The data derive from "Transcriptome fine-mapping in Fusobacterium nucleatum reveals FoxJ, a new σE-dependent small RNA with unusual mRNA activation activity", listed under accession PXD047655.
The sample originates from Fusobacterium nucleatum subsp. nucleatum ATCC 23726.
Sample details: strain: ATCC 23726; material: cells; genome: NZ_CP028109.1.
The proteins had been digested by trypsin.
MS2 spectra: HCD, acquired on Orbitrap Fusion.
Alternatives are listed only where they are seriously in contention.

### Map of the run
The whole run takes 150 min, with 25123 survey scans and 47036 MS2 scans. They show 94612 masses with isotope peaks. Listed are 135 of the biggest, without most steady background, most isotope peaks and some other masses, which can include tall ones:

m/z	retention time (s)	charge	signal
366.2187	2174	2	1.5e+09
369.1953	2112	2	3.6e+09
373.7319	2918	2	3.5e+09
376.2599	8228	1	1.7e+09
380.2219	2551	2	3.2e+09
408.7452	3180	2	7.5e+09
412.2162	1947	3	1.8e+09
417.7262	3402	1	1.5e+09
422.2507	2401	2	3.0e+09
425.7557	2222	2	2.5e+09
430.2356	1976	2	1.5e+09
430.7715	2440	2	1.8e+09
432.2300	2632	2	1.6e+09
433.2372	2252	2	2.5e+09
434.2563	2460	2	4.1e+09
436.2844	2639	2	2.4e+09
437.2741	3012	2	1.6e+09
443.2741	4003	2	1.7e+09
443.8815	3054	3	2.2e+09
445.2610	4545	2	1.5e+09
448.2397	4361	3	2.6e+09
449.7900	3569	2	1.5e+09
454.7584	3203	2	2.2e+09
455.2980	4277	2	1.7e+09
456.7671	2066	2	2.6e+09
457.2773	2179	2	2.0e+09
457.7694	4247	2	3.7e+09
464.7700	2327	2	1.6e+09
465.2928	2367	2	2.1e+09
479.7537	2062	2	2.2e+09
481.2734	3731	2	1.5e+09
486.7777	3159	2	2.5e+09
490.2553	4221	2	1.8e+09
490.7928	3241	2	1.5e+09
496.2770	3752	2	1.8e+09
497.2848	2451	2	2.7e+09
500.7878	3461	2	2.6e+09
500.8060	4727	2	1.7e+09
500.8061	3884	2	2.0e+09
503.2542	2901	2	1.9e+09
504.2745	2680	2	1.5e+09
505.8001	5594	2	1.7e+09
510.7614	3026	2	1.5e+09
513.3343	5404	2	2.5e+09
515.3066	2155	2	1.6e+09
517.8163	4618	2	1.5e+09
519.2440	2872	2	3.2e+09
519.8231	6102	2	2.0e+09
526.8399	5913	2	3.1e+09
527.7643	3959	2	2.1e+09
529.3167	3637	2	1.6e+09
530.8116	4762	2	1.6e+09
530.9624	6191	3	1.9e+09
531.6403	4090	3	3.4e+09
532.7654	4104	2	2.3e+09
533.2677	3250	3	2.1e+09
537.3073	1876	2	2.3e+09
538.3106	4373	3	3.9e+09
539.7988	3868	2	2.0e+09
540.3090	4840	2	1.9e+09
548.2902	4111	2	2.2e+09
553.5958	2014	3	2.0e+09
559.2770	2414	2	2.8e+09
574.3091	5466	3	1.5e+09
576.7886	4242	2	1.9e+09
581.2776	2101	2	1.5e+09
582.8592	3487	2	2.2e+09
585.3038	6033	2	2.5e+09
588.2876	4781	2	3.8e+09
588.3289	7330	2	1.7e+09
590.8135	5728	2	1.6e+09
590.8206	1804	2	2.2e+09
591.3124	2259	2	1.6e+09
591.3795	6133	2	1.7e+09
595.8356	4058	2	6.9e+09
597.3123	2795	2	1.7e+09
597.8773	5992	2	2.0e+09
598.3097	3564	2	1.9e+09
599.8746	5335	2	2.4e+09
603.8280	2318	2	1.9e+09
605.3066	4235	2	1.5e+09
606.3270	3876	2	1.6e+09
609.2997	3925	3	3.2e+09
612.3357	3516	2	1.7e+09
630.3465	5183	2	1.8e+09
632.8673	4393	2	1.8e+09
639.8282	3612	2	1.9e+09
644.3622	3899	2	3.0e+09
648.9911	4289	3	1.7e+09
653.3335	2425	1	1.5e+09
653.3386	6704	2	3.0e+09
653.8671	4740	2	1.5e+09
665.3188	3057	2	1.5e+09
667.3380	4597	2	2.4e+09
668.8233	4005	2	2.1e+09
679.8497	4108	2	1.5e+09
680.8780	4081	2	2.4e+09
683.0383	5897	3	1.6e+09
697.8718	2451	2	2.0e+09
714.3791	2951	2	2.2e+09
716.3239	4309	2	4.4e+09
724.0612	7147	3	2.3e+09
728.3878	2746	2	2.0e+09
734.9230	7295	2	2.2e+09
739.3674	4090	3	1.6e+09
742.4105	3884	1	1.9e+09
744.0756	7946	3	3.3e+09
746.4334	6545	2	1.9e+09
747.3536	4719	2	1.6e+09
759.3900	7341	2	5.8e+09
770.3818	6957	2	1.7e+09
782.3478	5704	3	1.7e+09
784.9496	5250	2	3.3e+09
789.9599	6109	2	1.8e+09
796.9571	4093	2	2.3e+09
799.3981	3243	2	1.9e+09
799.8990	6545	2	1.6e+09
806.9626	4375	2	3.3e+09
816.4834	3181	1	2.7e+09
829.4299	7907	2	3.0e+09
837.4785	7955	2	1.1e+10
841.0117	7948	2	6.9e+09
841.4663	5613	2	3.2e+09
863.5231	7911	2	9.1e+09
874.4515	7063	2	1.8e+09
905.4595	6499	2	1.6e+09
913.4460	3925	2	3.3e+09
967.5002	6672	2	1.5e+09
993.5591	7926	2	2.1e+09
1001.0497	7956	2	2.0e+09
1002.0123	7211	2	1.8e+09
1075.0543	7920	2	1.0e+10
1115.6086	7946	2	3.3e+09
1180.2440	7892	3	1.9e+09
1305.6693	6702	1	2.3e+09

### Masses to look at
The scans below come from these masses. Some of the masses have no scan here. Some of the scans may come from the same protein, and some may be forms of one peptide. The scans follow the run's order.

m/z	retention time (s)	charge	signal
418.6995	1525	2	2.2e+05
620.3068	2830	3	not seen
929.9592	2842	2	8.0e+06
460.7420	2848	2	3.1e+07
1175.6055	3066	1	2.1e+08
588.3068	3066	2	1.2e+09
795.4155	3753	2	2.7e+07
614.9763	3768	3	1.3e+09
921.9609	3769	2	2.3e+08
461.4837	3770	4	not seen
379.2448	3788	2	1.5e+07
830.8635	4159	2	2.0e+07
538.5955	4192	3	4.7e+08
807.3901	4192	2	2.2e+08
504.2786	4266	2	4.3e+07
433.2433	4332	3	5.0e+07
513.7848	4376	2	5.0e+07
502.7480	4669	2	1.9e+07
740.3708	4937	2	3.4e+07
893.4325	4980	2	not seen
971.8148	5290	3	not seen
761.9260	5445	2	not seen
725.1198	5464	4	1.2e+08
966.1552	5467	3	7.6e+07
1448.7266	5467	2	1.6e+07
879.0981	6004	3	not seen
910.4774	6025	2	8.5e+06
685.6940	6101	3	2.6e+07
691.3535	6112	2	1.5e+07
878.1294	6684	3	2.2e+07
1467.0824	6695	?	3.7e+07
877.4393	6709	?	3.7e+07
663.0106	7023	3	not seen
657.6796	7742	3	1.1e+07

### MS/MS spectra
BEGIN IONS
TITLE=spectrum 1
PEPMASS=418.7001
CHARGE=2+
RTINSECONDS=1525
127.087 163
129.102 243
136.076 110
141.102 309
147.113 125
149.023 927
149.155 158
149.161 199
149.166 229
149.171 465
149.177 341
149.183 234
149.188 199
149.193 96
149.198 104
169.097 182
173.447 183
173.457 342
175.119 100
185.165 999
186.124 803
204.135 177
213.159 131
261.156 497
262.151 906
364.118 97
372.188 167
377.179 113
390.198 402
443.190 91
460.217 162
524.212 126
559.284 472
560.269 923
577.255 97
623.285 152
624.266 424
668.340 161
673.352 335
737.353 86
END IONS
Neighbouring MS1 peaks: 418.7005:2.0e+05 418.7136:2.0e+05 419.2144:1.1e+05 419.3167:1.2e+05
Identified fragments: 175.119 is y1 +R, 262.151 is y2 +S, 377.179 is y3 +D, 524.212 is y4 +M(ox), 623.285 is y5 +V, 460.217 is b4, 559.284 is y5-64, 443.190 is b4-17, 186.124 is a2
Plausible peptides: {"NVVM(ox)DSR": "99%"}
Source protein: UDP-N-acetylmuramoyl-tripeptide--D-alanyl-D-alanine ligase (murF, D5RBB5)

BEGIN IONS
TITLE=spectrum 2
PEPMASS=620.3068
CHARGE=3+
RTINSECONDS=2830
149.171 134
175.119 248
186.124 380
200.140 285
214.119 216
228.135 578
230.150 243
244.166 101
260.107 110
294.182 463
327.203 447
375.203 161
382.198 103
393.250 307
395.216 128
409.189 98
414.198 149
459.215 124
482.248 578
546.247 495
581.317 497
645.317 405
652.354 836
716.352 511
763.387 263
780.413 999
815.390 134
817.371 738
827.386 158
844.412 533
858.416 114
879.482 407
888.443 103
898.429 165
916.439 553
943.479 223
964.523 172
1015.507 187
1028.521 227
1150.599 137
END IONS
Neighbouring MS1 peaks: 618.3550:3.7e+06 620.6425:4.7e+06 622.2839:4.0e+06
Identified fragments: 175.119 is y1 +R, 459.215 is y3 +HM(ox), 546.247 is y4 +S, 716.352 is y6 +AV, 844.412 is y7 +Q, 943.479 is y8 +V, 815.390 is y16^2+, 230.150 is b2 +TK, 645.317 is b7, 817.371 is b9 +GD, 409.189 is b9^2+, 916.439 is b10 +V, 1015.507 is b11 +V, 395.216 is y3-64, 482.248 is y4-64, 581.317 is y5-64, 652.354 is y6-64, 780.413 is y7-64, 827.386 is y7-17, 414.198 is y7-17^2+, 879.482 is y8-64, 1150.599 is y11-64, 898.429 is b10-18, 888.443 is a10, 327.203 is internal-VVQ
Plausible peptides: {"TKGEAGTGDVVQAVSHM(ox)R": "99%"}
Source protein: Pyridoxal 5'-phosphate synthase subunit PdxS (pdxS, Q8RDP7)

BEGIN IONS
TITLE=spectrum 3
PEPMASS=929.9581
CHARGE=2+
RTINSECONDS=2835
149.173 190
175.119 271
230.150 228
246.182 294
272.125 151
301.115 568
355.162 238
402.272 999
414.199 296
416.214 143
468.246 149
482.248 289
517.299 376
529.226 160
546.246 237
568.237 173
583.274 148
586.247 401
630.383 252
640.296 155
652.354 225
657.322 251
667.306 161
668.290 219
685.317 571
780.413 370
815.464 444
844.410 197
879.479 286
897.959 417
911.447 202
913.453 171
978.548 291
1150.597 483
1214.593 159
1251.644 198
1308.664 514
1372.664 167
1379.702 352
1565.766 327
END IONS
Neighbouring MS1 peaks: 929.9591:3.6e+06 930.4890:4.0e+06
The same neutral mass as scan 2, in a different charge state and at about the same time. Shared peaks include scan 2's b2, y1, y4 and y7.
Identified fragments: 175.119 is y1 +R, 546.246 is y4 +SHM(ox), 844.410 is y7 +QAV, 1372.664 is y13, 230.150 is b2 +TK, 416.214 is b4 +GE, 1214.593 is b13, 482.248 is y4-64, 652.354 is y6-64, 780.413 is y7-64, 879.479 is y8-64, 978.548 is y9-64, 1150.597 is y11-64, 1251.644 is y12-64, 1308.664 is y13-64, 1379.702 is y14-64, 1565.766 is y16-64, 685.317 is b8-17, 897.959 is parent-64^2+
Plausible peptides: {"TKGEAGTGDVVQAVSHM(ox)R": "90%"}
Source protein: Pyridoxal 5'-phosphate synthase subunit PdxS (pdxS, Q8RDP7)

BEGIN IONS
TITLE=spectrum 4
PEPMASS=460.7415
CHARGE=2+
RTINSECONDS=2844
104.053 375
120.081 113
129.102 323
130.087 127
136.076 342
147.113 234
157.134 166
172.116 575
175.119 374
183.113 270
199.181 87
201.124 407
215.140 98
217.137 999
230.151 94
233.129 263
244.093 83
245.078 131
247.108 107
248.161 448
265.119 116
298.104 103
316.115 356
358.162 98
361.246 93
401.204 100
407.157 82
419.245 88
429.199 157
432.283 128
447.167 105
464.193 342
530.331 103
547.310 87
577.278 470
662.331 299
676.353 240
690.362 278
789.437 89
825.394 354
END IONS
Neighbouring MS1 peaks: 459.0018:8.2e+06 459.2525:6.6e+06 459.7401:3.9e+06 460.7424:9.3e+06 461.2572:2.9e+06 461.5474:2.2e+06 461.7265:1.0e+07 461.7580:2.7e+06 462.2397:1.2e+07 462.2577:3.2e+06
Identified fragments: 147.113 is y1 +K, 248.161 is y2 +T, 361.246 is y3 +I, 432.283 is y4 +A, 547.310 is y5 +D, 676.353 is y6 +E, 789.437 is y7 +I, 129.102 is y1-18, 130.087 is y1-17, 230.151 is y2-18, 217.137 is a2, 298.104 is internal-EDA-18, 316.115 is internal-EDA, 358.162 is internal-IED, 401.204 is internal-DAIT, 429.199 is internal-IEDA, 104.053 is imm. M
Plausible peptides: {"MIEDAITK": "99%"}
Source protein: UDP-N-acetylmuramoyl-tripeptide--D-alanyl-D-alanine ligase (murF, D5RBB5)

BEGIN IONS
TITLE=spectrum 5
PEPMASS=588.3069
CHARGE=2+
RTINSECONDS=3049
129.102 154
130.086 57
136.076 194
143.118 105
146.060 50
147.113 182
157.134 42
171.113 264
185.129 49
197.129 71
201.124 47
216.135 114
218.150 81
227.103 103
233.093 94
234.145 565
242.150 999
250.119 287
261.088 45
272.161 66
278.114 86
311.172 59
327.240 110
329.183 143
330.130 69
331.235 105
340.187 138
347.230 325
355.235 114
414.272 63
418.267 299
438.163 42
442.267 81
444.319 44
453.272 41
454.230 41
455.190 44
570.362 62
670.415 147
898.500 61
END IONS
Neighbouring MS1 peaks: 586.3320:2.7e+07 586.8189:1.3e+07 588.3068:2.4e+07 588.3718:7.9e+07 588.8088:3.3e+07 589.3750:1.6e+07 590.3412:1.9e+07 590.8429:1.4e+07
Identified fragments: 147.113 is y1 +K, 218.150 is y2 +A, 331.235 is y3 +I, 444.319 is y4 +I, 670.415 is y6 +PE, 898.500 is y8 +NN, 278.114 is b2 +NY, 129.102 is y1-18, 130.086 is y1-17, 201.124 is y2-17, 261.088 is b2-17, 250.119 is a2, 340.187 is internal-PEI, 453.272 is internal-PEII, 454.230 is internal-NPEI, 455.190 is internal-NNPE, 136.076 is imm. Y
Plausible peptides: {"NYNNPEIIAK": "99%"}
Source protein: Pyridoxal 5'-phosphate synthase subunit PdxS (pdxS, Q8RDP7)

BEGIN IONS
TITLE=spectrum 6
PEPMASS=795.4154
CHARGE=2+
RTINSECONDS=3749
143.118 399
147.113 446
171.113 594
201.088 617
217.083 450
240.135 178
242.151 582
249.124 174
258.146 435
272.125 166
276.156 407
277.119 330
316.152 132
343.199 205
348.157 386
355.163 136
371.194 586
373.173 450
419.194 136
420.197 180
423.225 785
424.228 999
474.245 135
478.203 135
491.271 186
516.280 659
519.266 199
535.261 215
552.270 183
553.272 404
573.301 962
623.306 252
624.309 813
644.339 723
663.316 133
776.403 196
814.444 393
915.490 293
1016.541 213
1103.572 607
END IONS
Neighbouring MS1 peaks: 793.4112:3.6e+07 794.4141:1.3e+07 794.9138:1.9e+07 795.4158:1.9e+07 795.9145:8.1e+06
Identified fragments: 147.113 is y1 +K, 516.280 is y6, 573.301 is y7 +G, 644.339 is y8 +A, 814.444 is y10 +GI, 915.490 is y11 +T, 1103.572 is y13 +ST, 217.083 is b2 +TD, 316.152 is b3 +V, 373.173 is b4 +G, 355.163 is b4-18, 240.135 is internal-GIS-18, 242.151 is internal-GIA, 258.146 is internal-GIS, 272.125 is internal-DVG, 343.199 is internal-TGIA
Plausible peptides: {"TDVGISTTGIAGPGGGTK as its M+1 isotope": "90%"}
Source protein: a variant or close relative of CinA-like protein (FN1929, Q8RHR9)

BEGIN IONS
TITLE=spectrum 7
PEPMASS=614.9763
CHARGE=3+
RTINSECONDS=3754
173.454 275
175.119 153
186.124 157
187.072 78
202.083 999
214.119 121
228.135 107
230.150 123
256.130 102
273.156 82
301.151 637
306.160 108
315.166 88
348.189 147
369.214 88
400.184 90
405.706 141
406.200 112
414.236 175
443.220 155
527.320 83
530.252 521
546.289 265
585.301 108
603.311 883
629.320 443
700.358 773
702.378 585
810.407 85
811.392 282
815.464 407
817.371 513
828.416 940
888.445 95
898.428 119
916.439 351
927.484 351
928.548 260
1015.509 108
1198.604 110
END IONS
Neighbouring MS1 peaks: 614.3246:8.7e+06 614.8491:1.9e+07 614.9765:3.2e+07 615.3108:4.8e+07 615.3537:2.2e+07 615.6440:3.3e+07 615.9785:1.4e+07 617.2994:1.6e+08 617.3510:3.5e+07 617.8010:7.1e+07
Compared with scan 2, this peptide measures about 15.99 Da lighter. Recurring here: that scan's b2, b9, b10, b11 and y1. Moved by the same mass: that scan's y3 to 443.220, y4 to 530.252, y6 to 700.358, y7 to 828.416, y8 to 927.484.
Identified fragments: 175.119 is y1 +R, 306.160 is y2 +M, 443.220 is y3 +H, 530.252 is y4 +S, 629.320 is y5 +V, 315.166 is y5^2+, 700.358 is y6 +A, 828.416 is y7 +Q, 927.484 is y8 +V, 1198.604 is y11 +GDV, 230.150 is b2 +TK, 817.371 is b9, 916.439 is b10 +V, 1015.509 is b11 +V, 810.407 is y7-18, 811.392 is y7-17, 405.706 is y7-18^2+, 406.200 is y7-17^2+, 400.184 is b9-18^2+, 898.428 is b10-18, 888.445 is a10, 186.124 is internal-KG, 187.072 is internal-GE, 228.135 is internal-VQ
Plausible peptides: {"TKGEAGTGDVVQAVSHMR": "99%"}
Source protein: Pyridoxal 5'-phosphate synthase subunit PdxS (pdxS, Q8RDP7)
Likely interfering peptide: SNVLLVGPTGSGK [z=2] - 202.083 is b2, 301.151 is b3, 348.189 is y4, 414.236 is b4, 527.320 is b5, 546.289 is y6, 603.311 is y7, 702.378 is y8, 815.464 is y9, 928.548 is y10

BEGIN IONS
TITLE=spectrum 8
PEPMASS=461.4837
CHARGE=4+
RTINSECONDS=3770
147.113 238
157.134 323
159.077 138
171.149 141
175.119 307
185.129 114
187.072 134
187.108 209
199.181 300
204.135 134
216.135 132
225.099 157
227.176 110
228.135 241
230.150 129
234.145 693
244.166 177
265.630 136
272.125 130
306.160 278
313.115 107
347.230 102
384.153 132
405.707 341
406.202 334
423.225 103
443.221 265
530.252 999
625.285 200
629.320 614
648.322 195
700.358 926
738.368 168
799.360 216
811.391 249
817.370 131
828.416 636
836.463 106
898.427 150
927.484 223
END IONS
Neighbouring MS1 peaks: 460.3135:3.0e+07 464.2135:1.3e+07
The same neutral mass as scan 7, in a different charge state and at about the same time. Shared peaks include scan 7's y1, y2, y3, y4, y5, y6, y7 and y8.
Identified fragments: 175.119 is y1 +R, 306.160 is y2 +M, 443.221 is y3 +H, 530.252 is y4 +S, 265.630 is y4^2+, 629.320 is y5 +V, 700.358 is y6 +A, 828.416 is y7 +Q, 927.484 is y8 +V, 230.150 is b2 +TK, 817.370 is b9, 811.391 is y7-17, 405.707 is y7-18^2+, 406.202 is y7-17^2+, 799.360 is b9-18, 898.427 is b10-18, 159.077 is internal-GT, 187.072 is internal-GE, 187.108 is internal-VS, 225.099 is internal-SH, 228.135 is internal-VQ, 272.125 is internal-GDV
Plausible peptides: {"TKGEAGTGDVVQAVSHMR": "99%"}
Source protein: Pyridoxal 5'-phosphate synthase subunit PdxS (pdxS, Q8RDP7)

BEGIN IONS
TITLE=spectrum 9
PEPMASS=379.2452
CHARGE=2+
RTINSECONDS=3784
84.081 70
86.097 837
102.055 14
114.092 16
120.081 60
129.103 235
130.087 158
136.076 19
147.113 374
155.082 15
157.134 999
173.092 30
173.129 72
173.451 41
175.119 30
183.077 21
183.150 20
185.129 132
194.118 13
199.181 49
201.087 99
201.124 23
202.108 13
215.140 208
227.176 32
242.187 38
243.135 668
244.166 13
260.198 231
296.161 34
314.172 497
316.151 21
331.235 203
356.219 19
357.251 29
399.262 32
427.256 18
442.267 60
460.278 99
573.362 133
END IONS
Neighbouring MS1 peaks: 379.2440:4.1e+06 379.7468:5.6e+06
Identified fragments: 147.113 is y1 +K, 260.198 is y2 +L, 331.235 is y3 +A, 460.278 is y4 +E, 573.362 is y5 +L, 185.129 is b2 +AI, 427.256 is b4 +LE, 129.103 is y1-18, 130.087 is y1-17, 242.187 is y2-18, 442.267 is y4-18, 157.134 is a2, 399.262 is a4, 173.092 is internal-EA-28, 183.077 is internal-EA-18, 199.181 is internal-IL-28, 201.087 is internal-EA, 215.140 is internal-LE-28, 227.176 is internal-IL, 243.135 is internal-LE, 296.161 is internal-LEA-18, 314.172 is internal-LEA, 356.219 is internal-ILE, 84.081 is imm. K-17, 86.097 is imm. L/I, 102.055 is imm. E
Plausible peptides: {"AILEALK": "85%"}

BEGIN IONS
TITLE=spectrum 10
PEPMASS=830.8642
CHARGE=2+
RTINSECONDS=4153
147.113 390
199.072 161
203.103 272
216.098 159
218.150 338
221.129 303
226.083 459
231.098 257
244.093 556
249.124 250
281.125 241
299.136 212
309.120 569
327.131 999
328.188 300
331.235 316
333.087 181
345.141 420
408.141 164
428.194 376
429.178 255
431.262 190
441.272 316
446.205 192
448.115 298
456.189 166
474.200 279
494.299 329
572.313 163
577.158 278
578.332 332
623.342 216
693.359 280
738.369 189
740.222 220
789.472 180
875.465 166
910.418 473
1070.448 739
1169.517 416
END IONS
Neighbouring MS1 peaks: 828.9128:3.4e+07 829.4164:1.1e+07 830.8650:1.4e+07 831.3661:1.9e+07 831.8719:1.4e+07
Identified fragments: 147.113 is y1 +K, 218.150 is y2 +A, 331.235 is y3 +L, 494.299 is y4 +Y, 623.342 is y5 +E, 738.369 is y6 +D, 910.418 is y8 +GD, 1070.448 is y9 +C(cam), 1169.517 is y10 +V, 244.093 is b2 +EN, 345.141 is b3 +T, 226.083 is b2-18, 327.131 is b3-18, 474.200 is b4-18, 216.098 is a2, 221.129 is internal-TF-28, 249.124 is internal-TF, 333.087 is internal-C(cam)GD, 408.141 is internal-DEY, 448.115 is internal-C(cam)GDD
Plausible peptides: {"ENTFVC(cam)GDDEYLAK": "99%"}
Source protein: UDP-N-acetylmuramoyl-tripeptide--D-alanyl-D-alanine ligase (murF, D5RBB5)

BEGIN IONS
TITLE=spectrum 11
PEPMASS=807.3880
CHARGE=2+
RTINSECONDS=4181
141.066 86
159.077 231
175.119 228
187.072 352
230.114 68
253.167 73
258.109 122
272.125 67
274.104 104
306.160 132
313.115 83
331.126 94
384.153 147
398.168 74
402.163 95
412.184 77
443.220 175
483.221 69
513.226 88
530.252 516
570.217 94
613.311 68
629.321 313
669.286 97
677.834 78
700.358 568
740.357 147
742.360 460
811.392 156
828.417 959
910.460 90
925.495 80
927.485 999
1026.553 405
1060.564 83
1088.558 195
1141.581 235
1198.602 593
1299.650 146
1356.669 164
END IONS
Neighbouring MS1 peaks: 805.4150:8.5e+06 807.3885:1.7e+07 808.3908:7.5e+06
Compared with scan 8, this peptide measures about 229.14 Da lighter. Shared peaks include that scan's y1, y2, y3, y4, y5, y6, y7 and y8.
Identified fragments: 175.119 is y1 +R, 306.160 is y2 +M, 443.220 is y3 +H, 530.252 is y4 +S, 629.321 is y5 +V, 700.358 is y6 +A, 828.417 is y7 +Q, 927.485 is y8 +V, 1026.553 is y9 +V, 1141.581 is y10 +D, 1198.602 is y11 +G, 1299.650 is y12 +T, 1356.669 is y13 +G, 187.072 is b2 +GE, 258.109 is b3 +A, 513.226 is y4-17, 811.392 is y7-17, 910.460 is y8-17, 398.168 is b5-18, 570.217 is b7-18, 669.286 is b8-18, 159.077 is a2, 230.114 is a3, 272.125 is internal-GDV, 274.104 is internal-TGD, 331.126 is internal-GTGD
Plausible peptides: {"GEAGTGDVVQAVSHMR": "99%"}
Source protein: Pyridoxal 5'-phosphate synthase subunit PdxS (pdxS, Q8RDP7)

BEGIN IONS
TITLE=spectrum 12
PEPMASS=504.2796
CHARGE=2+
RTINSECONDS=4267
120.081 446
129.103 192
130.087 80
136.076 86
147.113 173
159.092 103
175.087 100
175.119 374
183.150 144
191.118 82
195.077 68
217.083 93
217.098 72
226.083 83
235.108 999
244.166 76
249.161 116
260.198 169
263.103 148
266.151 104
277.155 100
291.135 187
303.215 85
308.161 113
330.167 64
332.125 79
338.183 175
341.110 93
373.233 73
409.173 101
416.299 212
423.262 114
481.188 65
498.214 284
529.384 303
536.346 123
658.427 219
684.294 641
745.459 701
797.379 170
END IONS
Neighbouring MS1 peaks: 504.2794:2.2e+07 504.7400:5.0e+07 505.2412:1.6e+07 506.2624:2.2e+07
Identified fragments: 175.119 is y1 +R, 303.215 is y2 +K, 416.299 is y3 +L, 529.384 is y4 +I, 658.427 is y5 +E, 745.459 is y6 +S, 373.233 is y6^2+, 263.103 is b2 +DF, 332.125 is b3-18, 235.108 is a2, 217.083 is internal-SE, 330.167 is internal-SEI, 120.081 is imm. F
Plausible peptides: {"DFSEILKR": "99%"}
Source protein: UDP-N-acetylmuramoyl-tripeptide--D-alanyl-D-alanine ligase (murF, D5RBB5)

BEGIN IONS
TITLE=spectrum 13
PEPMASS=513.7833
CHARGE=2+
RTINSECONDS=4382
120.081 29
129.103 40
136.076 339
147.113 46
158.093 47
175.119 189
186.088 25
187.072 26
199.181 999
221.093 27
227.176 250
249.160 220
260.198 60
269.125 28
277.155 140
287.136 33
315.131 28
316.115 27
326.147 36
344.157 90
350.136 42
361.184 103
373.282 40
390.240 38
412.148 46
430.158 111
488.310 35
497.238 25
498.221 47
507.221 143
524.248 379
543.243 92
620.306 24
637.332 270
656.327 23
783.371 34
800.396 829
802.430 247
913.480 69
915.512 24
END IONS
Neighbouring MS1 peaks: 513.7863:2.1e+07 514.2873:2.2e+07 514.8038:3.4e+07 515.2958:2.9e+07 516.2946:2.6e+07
Identified fragments: 175.119 is y1 +R, 361.184 is y3 +GE, 524.248 is y4 +Y, 637.332 is y5 +L, 800.396 is y6 +Y, 913.480 is y7 +I, 227.176 is b2 +LI, 390.240 is b3 +Y, 158.093 is y1-17, 287.136 is y2-17, 344.157 is y3-17, 507.221 is y4-17, 620.306 is y5-17, 783.371 is y6-17, 199.181 is a2, 187.072 is internal-GE, 221.093 is internal-YG, 249.160 is internal-IY-28, 277.155 is internal-IY, 350.136 is internal-YGE, 497.238 is internal-YLYG, 136.076 is imm. Y
Plausible peptides: {"LIYLYGER": "99%"}
Source protein: UDP-N-acetylmuramoyl-tripeptide--D-alanyl-D-alanine ligase (murF, D5RBB5)

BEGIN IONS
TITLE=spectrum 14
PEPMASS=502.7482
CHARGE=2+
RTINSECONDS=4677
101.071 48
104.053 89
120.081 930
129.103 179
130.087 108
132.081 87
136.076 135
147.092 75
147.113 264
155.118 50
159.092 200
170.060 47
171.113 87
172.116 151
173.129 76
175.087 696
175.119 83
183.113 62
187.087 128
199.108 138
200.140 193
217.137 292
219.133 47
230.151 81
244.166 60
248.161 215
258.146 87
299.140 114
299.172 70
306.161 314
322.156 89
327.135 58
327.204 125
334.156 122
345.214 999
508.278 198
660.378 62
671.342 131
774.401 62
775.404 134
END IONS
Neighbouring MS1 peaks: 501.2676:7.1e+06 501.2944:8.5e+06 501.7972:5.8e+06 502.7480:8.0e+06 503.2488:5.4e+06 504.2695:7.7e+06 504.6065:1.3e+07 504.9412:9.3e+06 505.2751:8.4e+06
Identified fragments: 147.113 is y1 +K, 248.161 is y2 +T, 345.214 is y3 +P, 508.278 is y4 +Y, 671.342 is y5 +Y, 334.156 is b2 +FW, 129.103 is y1-18, 130.087 is y1-17, 230.151 is y2-18, 327.204 is y3-18, 306.161 is a2, 171.113 is internal-PT-28, 199.108 is internal-PT, 299.140 is internal-YY-28, 327.135 is internal-YY, 120.081 is imm. F, 136.076 is imm. Y, 159.092 is imm. W
Plausible peptides: {"FWYYPTK": "99%"}
Source protein: UDP-N-acetylmuramoyl-tripeptide--D-alanyl-D-alanine ligase (murF, D5RBB5)

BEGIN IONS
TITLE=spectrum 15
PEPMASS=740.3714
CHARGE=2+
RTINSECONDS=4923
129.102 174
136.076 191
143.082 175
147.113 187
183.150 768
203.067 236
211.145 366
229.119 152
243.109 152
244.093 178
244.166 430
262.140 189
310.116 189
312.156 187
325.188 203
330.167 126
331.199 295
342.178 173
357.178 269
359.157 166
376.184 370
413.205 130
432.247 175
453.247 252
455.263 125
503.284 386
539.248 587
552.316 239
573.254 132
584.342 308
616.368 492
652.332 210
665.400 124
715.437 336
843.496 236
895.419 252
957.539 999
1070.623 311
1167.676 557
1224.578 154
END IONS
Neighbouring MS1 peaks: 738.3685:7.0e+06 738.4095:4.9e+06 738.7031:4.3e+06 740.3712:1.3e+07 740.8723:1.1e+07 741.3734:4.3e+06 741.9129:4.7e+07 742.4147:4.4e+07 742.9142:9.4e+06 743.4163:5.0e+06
Identified fragments: 147.113 is y1 +K, 262.140 is y2 +D, 376.184 is y3 +N, 539.248 is y4 +Y, 652.332 is y5 +I, 895.419 is y7 +NE, 1224.578 is y10 +DTL, 143.082 is b2 +AA, 129.102 is y1-18, 359.157 is y3-17, 312.156 is internal-IDT-18, 330.167 is internal-IDT, 357.178 is internal-LNE, 136.076 is imm. Y
Plausible peptides: {"AAIDTLNEIYNDK": "99%"}
Source protein: UDP-N-acetylmuramoyl-tripeptide--D-alanyl-D-alanine ligase (murF, D5RBB5)

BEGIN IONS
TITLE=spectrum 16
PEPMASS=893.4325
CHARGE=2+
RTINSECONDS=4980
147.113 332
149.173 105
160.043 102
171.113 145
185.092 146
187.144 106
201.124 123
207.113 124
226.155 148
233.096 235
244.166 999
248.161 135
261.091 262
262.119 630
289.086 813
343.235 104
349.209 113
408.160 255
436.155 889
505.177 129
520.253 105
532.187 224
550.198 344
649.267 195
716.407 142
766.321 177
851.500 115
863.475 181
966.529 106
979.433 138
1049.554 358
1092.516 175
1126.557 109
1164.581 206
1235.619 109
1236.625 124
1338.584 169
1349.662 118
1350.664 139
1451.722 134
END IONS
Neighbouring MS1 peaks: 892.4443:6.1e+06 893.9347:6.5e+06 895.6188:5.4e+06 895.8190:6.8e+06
Identified fragments: 147.113 is y1 +K, 248.161 is y2 +T, 349.209 is y3 +T, 766.321 is b6, 979.433 is b9 +GGV, 1092.516 is b10 +I, 1338.584 is b12 +MD
Plausible peptides: {"MDTRFN(deam)GGVIMDVTTK": "80%"}
Source protein: Pyridoxal 5'-phosphate synthase subunit PdxS (pdxS, Q8RDP7), if the peptide is right

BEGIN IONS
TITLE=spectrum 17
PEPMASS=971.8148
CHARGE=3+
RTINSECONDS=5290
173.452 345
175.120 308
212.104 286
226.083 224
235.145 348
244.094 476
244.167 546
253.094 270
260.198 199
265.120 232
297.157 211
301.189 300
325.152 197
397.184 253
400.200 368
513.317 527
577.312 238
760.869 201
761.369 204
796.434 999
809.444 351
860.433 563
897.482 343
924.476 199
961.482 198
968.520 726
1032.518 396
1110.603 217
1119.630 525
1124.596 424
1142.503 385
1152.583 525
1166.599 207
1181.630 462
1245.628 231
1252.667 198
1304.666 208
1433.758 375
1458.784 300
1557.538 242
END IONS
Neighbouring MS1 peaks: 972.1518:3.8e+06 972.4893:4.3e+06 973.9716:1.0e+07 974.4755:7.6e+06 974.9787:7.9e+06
Identified fragments: 175.120 is y1 +R, 577.312 is y5, 860.433 is y8 +PAD, 961.482 is y9 +T, 1032.518 is y10 +A, 1245.628 is y13 +GGV, 400.200 is b3 +YVH, 1152.583 is b10, 513.317 is y5-64, 796.434 is y8-64, 897.482 is y9-64, 968.520 is y10-64, 1181.630 is y13-64, 1252.667 is y14-64, 235.145 is a2, 1124.596 is a10
Plausible peptides: {"YVHDN(deam)GRLPVPNFSAGGVATPADAALM(ox)R": "75%"}
Source protein: Pyridoxal 5'-phosphate synthase subunit PdxS (pdxS, Q8RDP7), if the peptide is right

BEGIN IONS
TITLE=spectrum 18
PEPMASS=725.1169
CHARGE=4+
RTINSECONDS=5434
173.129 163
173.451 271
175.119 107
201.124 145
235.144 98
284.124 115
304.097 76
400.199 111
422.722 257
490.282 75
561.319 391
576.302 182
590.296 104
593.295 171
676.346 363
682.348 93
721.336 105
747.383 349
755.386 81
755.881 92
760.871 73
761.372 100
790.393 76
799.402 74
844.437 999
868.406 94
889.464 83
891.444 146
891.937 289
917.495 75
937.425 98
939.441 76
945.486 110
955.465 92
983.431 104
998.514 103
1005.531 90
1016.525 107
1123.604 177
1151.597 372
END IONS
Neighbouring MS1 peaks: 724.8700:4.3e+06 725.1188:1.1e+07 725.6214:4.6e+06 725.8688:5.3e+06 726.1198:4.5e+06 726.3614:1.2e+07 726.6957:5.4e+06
Identified fragments: 175.119 is y1 +R, 490.282 is y4 +ALM, 561.319 is y5 +A, 676.346 is y6 +D, 747.383 is y7 +A, 844.437 is y8 +P, 422.722 is y8^2+, 945.486 is y9 +T, 1016.525 is y10 +A, 400.199 is b3 +YVH, 1151.597 is b10, 576.302 is b10^2+, 682.348 is b12^2+ +PN(deam), 755.881 is b13^2+ +F, 799.402 is b14^2+ +S, 891.937 is b17^2+ +AGG, 998.514 is y10-18, 790.393 is b14-18^2+, 235.144 is a2, 1123.604 is a10, 284.124 is internal-PAD
Plausible peptides: {"YVHDNGRLPVPN(deam)FSAGGVATPADAALMR": "80%", "YVHDNGRLPVPNFSAGGVATPADAALMR as its M+1 isotope": "10%"}
The extra dalton could be deamidation or an isotope peak.
Source protein: Pyridoxal 5'-phosphate synthase subunit PdxS (pdxS, Q8RDP7)

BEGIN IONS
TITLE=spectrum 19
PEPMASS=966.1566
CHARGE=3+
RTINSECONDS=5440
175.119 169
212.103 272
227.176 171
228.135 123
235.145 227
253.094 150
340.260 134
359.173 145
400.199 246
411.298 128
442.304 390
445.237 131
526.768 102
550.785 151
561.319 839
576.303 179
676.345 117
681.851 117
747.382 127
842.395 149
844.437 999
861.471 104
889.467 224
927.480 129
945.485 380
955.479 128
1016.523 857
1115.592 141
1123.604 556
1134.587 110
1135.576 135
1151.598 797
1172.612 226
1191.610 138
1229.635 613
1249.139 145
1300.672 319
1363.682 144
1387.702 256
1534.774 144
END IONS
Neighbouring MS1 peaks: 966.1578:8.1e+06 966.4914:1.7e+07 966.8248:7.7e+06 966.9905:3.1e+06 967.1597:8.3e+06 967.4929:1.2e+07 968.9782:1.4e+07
Identified fragments: 175.119 is y1 +R, 561.319 is y5, 676.345 is y6 +D, 747.382 is y7 +A, 844.437 is y8 +P, 945.485 is y9 +T, 1016.523 is y10 +A, 1115.592 is y11 +V, 1172.612 is y12 +G, 1229.635 is y13 +G, 1300.672 is y14 +A, 1387.702 is y15 +S, 1534.774 is y16 +F, 1249.139 is y25^2+, 400.199 is b3 +YVH, 842.395 is b7, 955.479 is b8 +L, 526.768 is b9^2+ +P, 1151.598 is b10 +V, 576.303 is b10^2+, 681.851 is b12^2+ +PN, 927.480 is y9-18, 235.145 is a2, 1123.604 is a10, 212.103 is internal-PN, 228.135 is internal-GVA, 253.094 is internal-HD, 359.173 is internal-PNF
Plausible peptides: {"YVHDNGRLPVPNFSAGGVATPADAALMR": "99%"}
Source protein: Pyridoxal 5'-phosphate synthase subunit PdxS (pdxS, Q8RDP7)

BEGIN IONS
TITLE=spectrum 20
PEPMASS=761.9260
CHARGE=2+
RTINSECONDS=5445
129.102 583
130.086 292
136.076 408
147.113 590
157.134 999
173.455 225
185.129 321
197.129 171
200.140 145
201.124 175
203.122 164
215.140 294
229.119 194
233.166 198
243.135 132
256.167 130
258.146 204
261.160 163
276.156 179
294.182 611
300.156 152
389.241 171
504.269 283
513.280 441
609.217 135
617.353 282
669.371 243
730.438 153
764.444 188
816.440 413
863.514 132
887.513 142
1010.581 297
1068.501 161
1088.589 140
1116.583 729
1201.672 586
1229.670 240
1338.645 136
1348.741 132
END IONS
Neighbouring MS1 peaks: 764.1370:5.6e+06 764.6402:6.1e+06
Identified fragments: 147.113 is y1 +K, 294.182 is y2 +F, 513.280 is b5, 669.371 is b7 +GV, 816.440 is b8 +F, 1116.583 is b12, 1229.670 is b13 +I, 129.102 is y1-18, 130.086 is y1-17, 1348.741 is y14-18, 1088.589 is a12, 1201.672 is a13, 258.146 is internal-SGI
Plausible peptides: {"RLGADGVFVGSGIFK": "90%"}
Source protein: Pyridoxal 5'-phosphate synthase subunit PdxS (pdxS, Q8RDP7)
Likely interfering peptide: AIDSENYLLDIEK [z=2] - 185.129 is b2, 276.156 is y2, 300.156 is b3, 389.241 is y3, 504.269 is y4, 617.353 is y5, 730.438 is y6, 1338.645 is y11

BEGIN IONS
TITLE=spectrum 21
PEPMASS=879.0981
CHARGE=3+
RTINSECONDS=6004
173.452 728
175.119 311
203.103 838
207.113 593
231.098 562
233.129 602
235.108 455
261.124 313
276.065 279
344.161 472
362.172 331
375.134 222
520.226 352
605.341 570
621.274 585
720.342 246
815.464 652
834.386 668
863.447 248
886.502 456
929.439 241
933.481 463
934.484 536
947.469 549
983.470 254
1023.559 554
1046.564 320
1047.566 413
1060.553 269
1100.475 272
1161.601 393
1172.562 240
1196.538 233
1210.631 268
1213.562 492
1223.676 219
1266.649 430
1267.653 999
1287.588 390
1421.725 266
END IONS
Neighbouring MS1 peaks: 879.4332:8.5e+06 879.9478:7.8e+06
Identified fragments: 203.103 is y3^2+ +EEK, 520.226 is y4 +D, 621.274 is y5 +T, 720.342 is y6 +V, 834.386 is y7 +N, 947.469 is y8 +L, 1060.553 is y9 +L, 1161.601 is y10 +T, 1421.725 is y12 +PY, 231.098 is b2 +TE, 1100.475 is b10, 1213.562 is b11 +L, 1196.538 is b11-17, 344.161 is internal-PYT-18, 362.172 is internal-PYT
Plausible peptides: {"TEGNYNNHIGLPYTLLNVTDEEK as its M+1 isotope": "99%"}
Source protein: UDP-N-acetylmuramoyl-tripeptide--D-alanyl-D-alanine ligase (murF, D5RBB5)

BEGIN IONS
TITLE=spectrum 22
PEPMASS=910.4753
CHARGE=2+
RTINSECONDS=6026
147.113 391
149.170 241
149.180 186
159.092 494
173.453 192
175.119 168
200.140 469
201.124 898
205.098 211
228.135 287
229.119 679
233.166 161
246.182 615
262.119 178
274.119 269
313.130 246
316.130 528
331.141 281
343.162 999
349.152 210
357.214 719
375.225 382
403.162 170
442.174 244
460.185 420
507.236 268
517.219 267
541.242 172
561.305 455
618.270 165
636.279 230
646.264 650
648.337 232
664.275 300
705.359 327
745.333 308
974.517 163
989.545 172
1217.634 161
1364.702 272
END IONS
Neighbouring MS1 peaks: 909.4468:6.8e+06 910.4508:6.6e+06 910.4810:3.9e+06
Identified fragments: 147.113 is y1 +K, 989.545 is y8, 1217.634 is y10 +NN, 1364.702 is y11 +F, 229.119 is b2 +DL, 343.162 is b3 +N, 201.124 is a2
Plausible peptides: {"DLNIFNNNMNEILKK": "90%"}
Source protein: UDP-N-acetylmuramoyl-tripeptide--D-alanyl-D-alanine ligase (murF, D5RBB5)

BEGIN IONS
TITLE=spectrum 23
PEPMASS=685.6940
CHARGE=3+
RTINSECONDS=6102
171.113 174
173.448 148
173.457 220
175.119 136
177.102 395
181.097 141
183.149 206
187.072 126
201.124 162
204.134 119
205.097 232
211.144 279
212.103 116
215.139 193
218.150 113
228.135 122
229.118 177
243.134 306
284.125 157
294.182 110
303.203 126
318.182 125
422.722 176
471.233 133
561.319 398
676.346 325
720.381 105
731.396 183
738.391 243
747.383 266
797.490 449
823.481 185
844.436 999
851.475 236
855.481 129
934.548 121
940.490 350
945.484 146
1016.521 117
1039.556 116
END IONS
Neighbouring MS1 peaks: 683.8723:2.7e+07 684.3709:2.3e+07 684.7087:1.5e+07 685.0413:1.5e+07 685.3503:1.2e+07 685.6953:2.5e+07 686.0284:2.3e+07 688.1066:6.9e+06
Against scan 19, this peptide measures about 841.39 Da lighter. Shared peaks include scan 19's y1, y5, y6, y7, y8, y9 and y10.
Identified fragments: 175.119 is y1 +R, 561.319 is y5, 676.346 is y6 +D, 747.383 is y7 +A, 844.436 is y8 +P, 422.722 is y8^2+, 945.484 is y9 +T, 1016.521 is y10 +A, 211.144 is b2 +LP, 940.490 is b10, 1039.556 is b11 +V, 183.149 is a2, 171.113 is internal-VA, 187.072 is internal-AD, 212.103 is internal-PN, 228.135 is internal-GVA, 284.125 is internal-PAD, 294.182 is internal-PVP
Plausible peptides: {"LPVPNFSAGGVATPADAALMR": "90%"}
Source protein: Pyridoxal 5'-phosphate synthase subunit PdxS (pdxS, Q8RDP7)
Likely interfering peptide: EANRIPGIYC(cam)FGEELVGK [z=3] - 204.134 is y2, 303.203 is y3, 471.233 is b4, 731.396 is y7, 738.391 is b7, 851.475 is b8

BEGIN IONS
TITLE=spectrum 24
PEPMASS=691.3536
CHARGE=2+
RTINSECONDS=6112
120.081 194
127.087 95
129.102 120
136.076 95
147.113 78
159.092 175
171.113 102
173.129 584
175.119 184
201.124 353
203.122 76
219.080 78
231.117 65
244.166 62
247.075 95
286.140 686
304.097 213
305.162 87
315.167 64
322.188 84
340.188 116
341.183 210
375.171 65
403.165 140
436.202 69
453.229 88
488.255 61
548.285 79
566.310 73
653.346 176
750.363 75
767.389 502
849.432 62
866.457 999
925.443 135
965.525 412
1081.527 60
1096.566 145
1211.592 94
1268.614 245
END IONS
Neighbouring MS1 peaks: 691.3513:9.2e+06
Identified fragments: 175.119 is y1 +R, 322.188 is y2 +F, 453.229 is y3 +M, 566.310 is y4 +L, 653.346 is y5 +S, 767.389 is y6 +N, 866.457 is y7 +V, 965.525 is y8 +V, 1096.566 is y9 +M, 1211.592 is y10 +D, 1268.614 is y11 +G, 171.113 is b2 +IG, 286.140 is b3 +D, 305.162 is y2-17, 436.202 is y3-17, 750.363 is y6-17, 849.432 is y7-17, 173.129 is internal-SL-28, 201.124 is internal-SL, 203.122 is internal-MV-28, 219.080 is internal-DM-28, 231.117 is internal-MV, 247.075 is internal-DM, 304.097 is internal-GDM, 315.167 is internal-NSL, 403.165 is internal-GDMV, 120.081 is imm. F
Plausible peptides: {"IGDMVVNSLMFR": "99%"}
Source protein: Heptosyltransferase (HMPREF0397_0426, D5RB41)

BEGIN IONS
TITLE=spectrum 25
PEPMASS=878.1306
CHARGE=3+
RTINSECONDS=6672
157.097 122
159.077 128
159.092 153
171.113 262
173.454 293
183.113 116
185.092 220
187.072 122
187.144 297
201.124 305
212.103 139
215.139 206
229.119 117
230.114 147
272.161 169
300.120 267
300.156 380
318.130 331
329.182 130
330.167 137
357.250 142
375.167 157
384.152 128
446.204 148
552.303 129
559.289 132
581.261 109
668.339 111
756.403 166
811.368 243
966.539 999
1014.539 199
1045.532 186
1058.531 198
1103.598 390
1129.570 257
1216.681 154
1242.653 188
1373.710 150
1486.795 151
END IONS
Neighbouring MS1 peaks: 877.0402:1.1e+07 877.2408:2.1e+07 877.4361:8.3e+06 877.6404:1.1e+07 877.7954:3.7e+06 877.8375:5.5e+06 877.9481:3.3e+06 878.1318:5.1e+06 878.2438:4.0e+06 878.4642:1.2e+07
Identified fragments: 1045.532 is y9, 1373.710 is y12 +TNI, 1486.795 is y13 +I, 171.113 is b2 +LG, 300.156 is b3 +E, 272.161 is a3
Plausible peptides: {"LGEISSPNYAIITNIGDSHIEFLK as its M+1 isotope": "40%", "LGEISSPDYAIITNIGDSHIEFLK": "20%"}
Different peptides fit this precursor.
Source protein: UDP-N-acetylmuramoyl-tripeptide--D-alanyl-D-alanine ligase (murF, D5RBB5), if the peptide is right

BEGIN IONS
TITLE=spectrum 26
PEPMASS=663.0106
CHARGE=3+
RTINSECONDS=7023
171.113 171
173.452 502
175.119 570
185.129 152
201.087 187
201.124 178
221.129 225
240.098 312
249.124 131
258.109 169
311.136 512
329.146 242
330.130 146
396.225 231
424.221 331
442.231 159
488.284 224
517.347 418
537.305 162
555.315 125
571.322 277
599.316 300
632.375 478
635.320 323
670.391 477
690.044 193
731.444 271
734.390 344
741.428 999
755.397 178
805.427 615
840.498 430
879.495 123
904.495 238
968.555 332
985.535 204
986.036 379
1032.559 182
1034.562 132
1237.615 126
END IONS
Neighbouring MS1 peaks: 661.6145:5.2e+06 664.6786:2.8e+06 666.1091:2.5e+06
Identified fragments: 175.119 is y1 +R, 488.284 is y4 +ALE, 635.320 is y5 +M(ox), 734.390 is y6 +V, 805.427 is y7 +A, 904.495 is y8 +V, 1032.559 is y10 +GA, 258.109 is b2 +EQ, 329.146 is b3 +A, 442.231 is b4 +I, 555.315 is b5 +I, 755.397 is b7 +AE, 571.322 is y5-64, 670.391 is y6-64, 741.428 is y7-64, 840.498 is y8-64, 968.555 is y10-64, 240.098 is b2-18, 311.136 is b3-18, 424.221 is b4-18, 537.305 is b5-18, 330.130 is internal-AEE
Plausible peptides: {"EQAIIAEEAGAVAVM(ox)ALER": "99%"}
Source protein: Pyridoxal 5'-phosphate synthase subunit PdxS (pdxS, Q8RDP7)

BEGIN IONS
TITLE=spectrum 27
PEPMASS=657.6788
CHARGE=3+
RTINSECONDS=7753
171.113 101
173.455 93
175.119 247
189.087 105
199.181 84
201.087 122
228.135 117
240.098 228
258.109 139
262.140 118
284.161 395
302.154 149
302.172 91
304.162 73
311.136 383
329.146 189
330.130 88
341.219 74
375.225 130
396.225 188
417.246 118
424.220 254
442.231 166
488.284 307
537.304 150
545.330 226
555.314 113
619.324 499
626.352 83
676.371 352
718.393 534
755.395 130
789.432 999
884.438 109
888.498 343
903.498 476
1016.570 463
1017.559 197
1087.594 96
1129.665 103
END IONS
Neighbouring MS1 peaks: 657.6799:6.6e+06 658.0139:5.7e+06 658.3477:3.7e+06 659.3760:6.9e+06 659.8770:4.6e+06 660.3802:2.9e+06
Compared with scan 26, this peptide measures about 16.00 Da lighter. Recurring here: scan 26's b2, b3, b4, b5, b7, y1 and y4. Shifted by that mass: that scan's y5 to 619.324, y6 to 718.393, y7 to 789.432, y8 to 888.498.
Identified fragments: 175.119 is y1 +R, 304.162 is y2 +E, 417.246 is y3 +L, 488.284 is y4 +A, 619.324 is y5 +M, 718.393 is y6 +V, 789.432 is y7 +A, 888.498 is y8 +V, 1087.594 is y11 +AGA, 258.109 is b2 +EQ, 329.146 is b3 +A, 442.231 is b4 +I, 555.314 is b5 +I, 626.352 is b6 +A, 755.395 is b7 +E, 884.438 is b8 +E, 240.098 is b2-18, 311.136 is b3-18, 424.220 is b4-18, 537.304 is b5-18, 171.113 is internal-AV, 201.087 is internal-AE, 228.135 is internal-GAV, 302.154 is internal-AVM, 330.130 is internal-AEE, 341.219 is internal-AVAV
Plausible peptides: {"EQAIIAEEAGAVAVMALER": "99%"}
Source protein: Pyridoxal 5'-phosphate synthase subunit PdxS (pdxS, Q8RDP7)

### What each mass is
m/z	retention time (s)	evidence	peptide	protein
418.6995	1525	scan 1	NVVM(ox)DSR	murF
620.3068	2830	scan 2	TKGEAGTGDVVQAVSHM(ox)R	pdxS
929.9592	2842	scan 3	TKGEAGTGDVVQAVSHM(ox)R	pdxS
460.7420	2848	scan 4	MIEDAITK	murF
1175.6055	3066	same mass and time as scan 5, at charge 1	NYNNPEIIAK	pdxS
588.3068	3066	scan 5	NYNNPEIIAK	pdxS
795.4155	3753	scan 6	TDVGISTTGIAGPGGGTK as its M+1 isotope	a variant or close relative of FN1929
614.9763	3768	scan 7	TKGEAGTGDVVQAVSHMR	pdxS
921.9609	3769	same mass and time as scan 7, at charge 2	TKGEAGTGDVVQAVSHMR	pdxS
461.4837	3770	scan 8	TKGEAGTGDVVQAVSHMR	pdxS
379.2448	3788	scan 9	AILEALK	-
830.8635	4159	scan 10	ENTFVC(cam)GDDEYLAK	murF
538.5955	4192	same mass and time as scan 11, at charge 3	GEAGTGDVVQAVSHMR	pdxS
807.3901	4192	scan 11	GEAGTGDVVQAVSHMR	pdxS
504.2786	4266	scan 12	DFSEILKR	murF
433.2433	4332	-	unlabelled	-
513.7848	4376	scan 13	LIYLYGER	murF
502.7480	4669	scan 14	FWYYPTK	murF
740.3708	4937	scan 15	AAIDTLNEIYNDK	murF
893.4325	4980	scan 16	MDTRFN(deam)GGVIMDVTTK (uncertain)	pdxS, if the peptide is right
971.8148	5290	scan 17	YVHDN(deam)GRLPVPNFSAGGVATPADAALM(ox)R (uncertain)	pdxS, if the peptide is right
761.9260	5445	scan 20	RLGADGVFVGSGIFK	pdxS
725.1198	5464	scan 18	YVHDNGRLPVPN(deam)FSAGGVATPADAALMR (uncertain)	pdxS
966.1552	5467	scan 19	YVHDNGRLPVPNFSAGGVATPADAALMR	pdxS
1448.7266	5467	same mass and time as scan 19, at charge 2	YVHDNGRLPVPNFSAGGVATPADAALMR	pdxS
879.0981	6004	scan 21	TEGNYNNHIGLPYTLLNVTDEEK as its M+1 isotope	murF
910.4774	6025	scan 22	DLNIFNNNMNEILKK	murF
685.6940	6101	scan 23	LPVPNFSAGGVATPADAALMR	pdxS
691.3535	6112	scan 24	IGDMVVNSLMFR	Heptosyltransferase (D5RB41)
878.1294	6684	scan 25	LGEISSPNYAIITNIGDSHIEFLK as its M+1 isotope (only a guess)	murF, if the peptide is right
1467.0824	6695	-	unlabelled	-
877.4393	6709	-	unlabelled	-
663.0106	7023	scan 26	EQAIIAEEAGAVAVM(ox)ALER	pdxS
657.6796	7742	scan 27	EQAIIAEEAGAVAVMALER	pdxS

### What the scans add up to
- Scans 1, 4, 10, 12, 13, 14, 15, 21 and 22: 9 peptides of UDP-N-acetylmuramoyl-tripeptide--D-alanyl-D-alanine ligase (murF, D5RBB5). These scans cover residues 68-82, 116-123, 179-186, 205-211, 306-328, 387-400, 503-515, 549-556 and 574-580 of its 613 residues. Scan 25 may belong here too.
- Scans 2, 3, 5, 7, 8, 11, 18, 19, 20, 23, 26 and 27: 7 peptides of Pyridoxal 5'-phosphate synthase subunit PdxS (pdxS, Q8RDP7). These scans cover residues 17-35, 136-153, 186-228 and 245-254 of its 280 residues. Scans 16 and 17 may belong here too.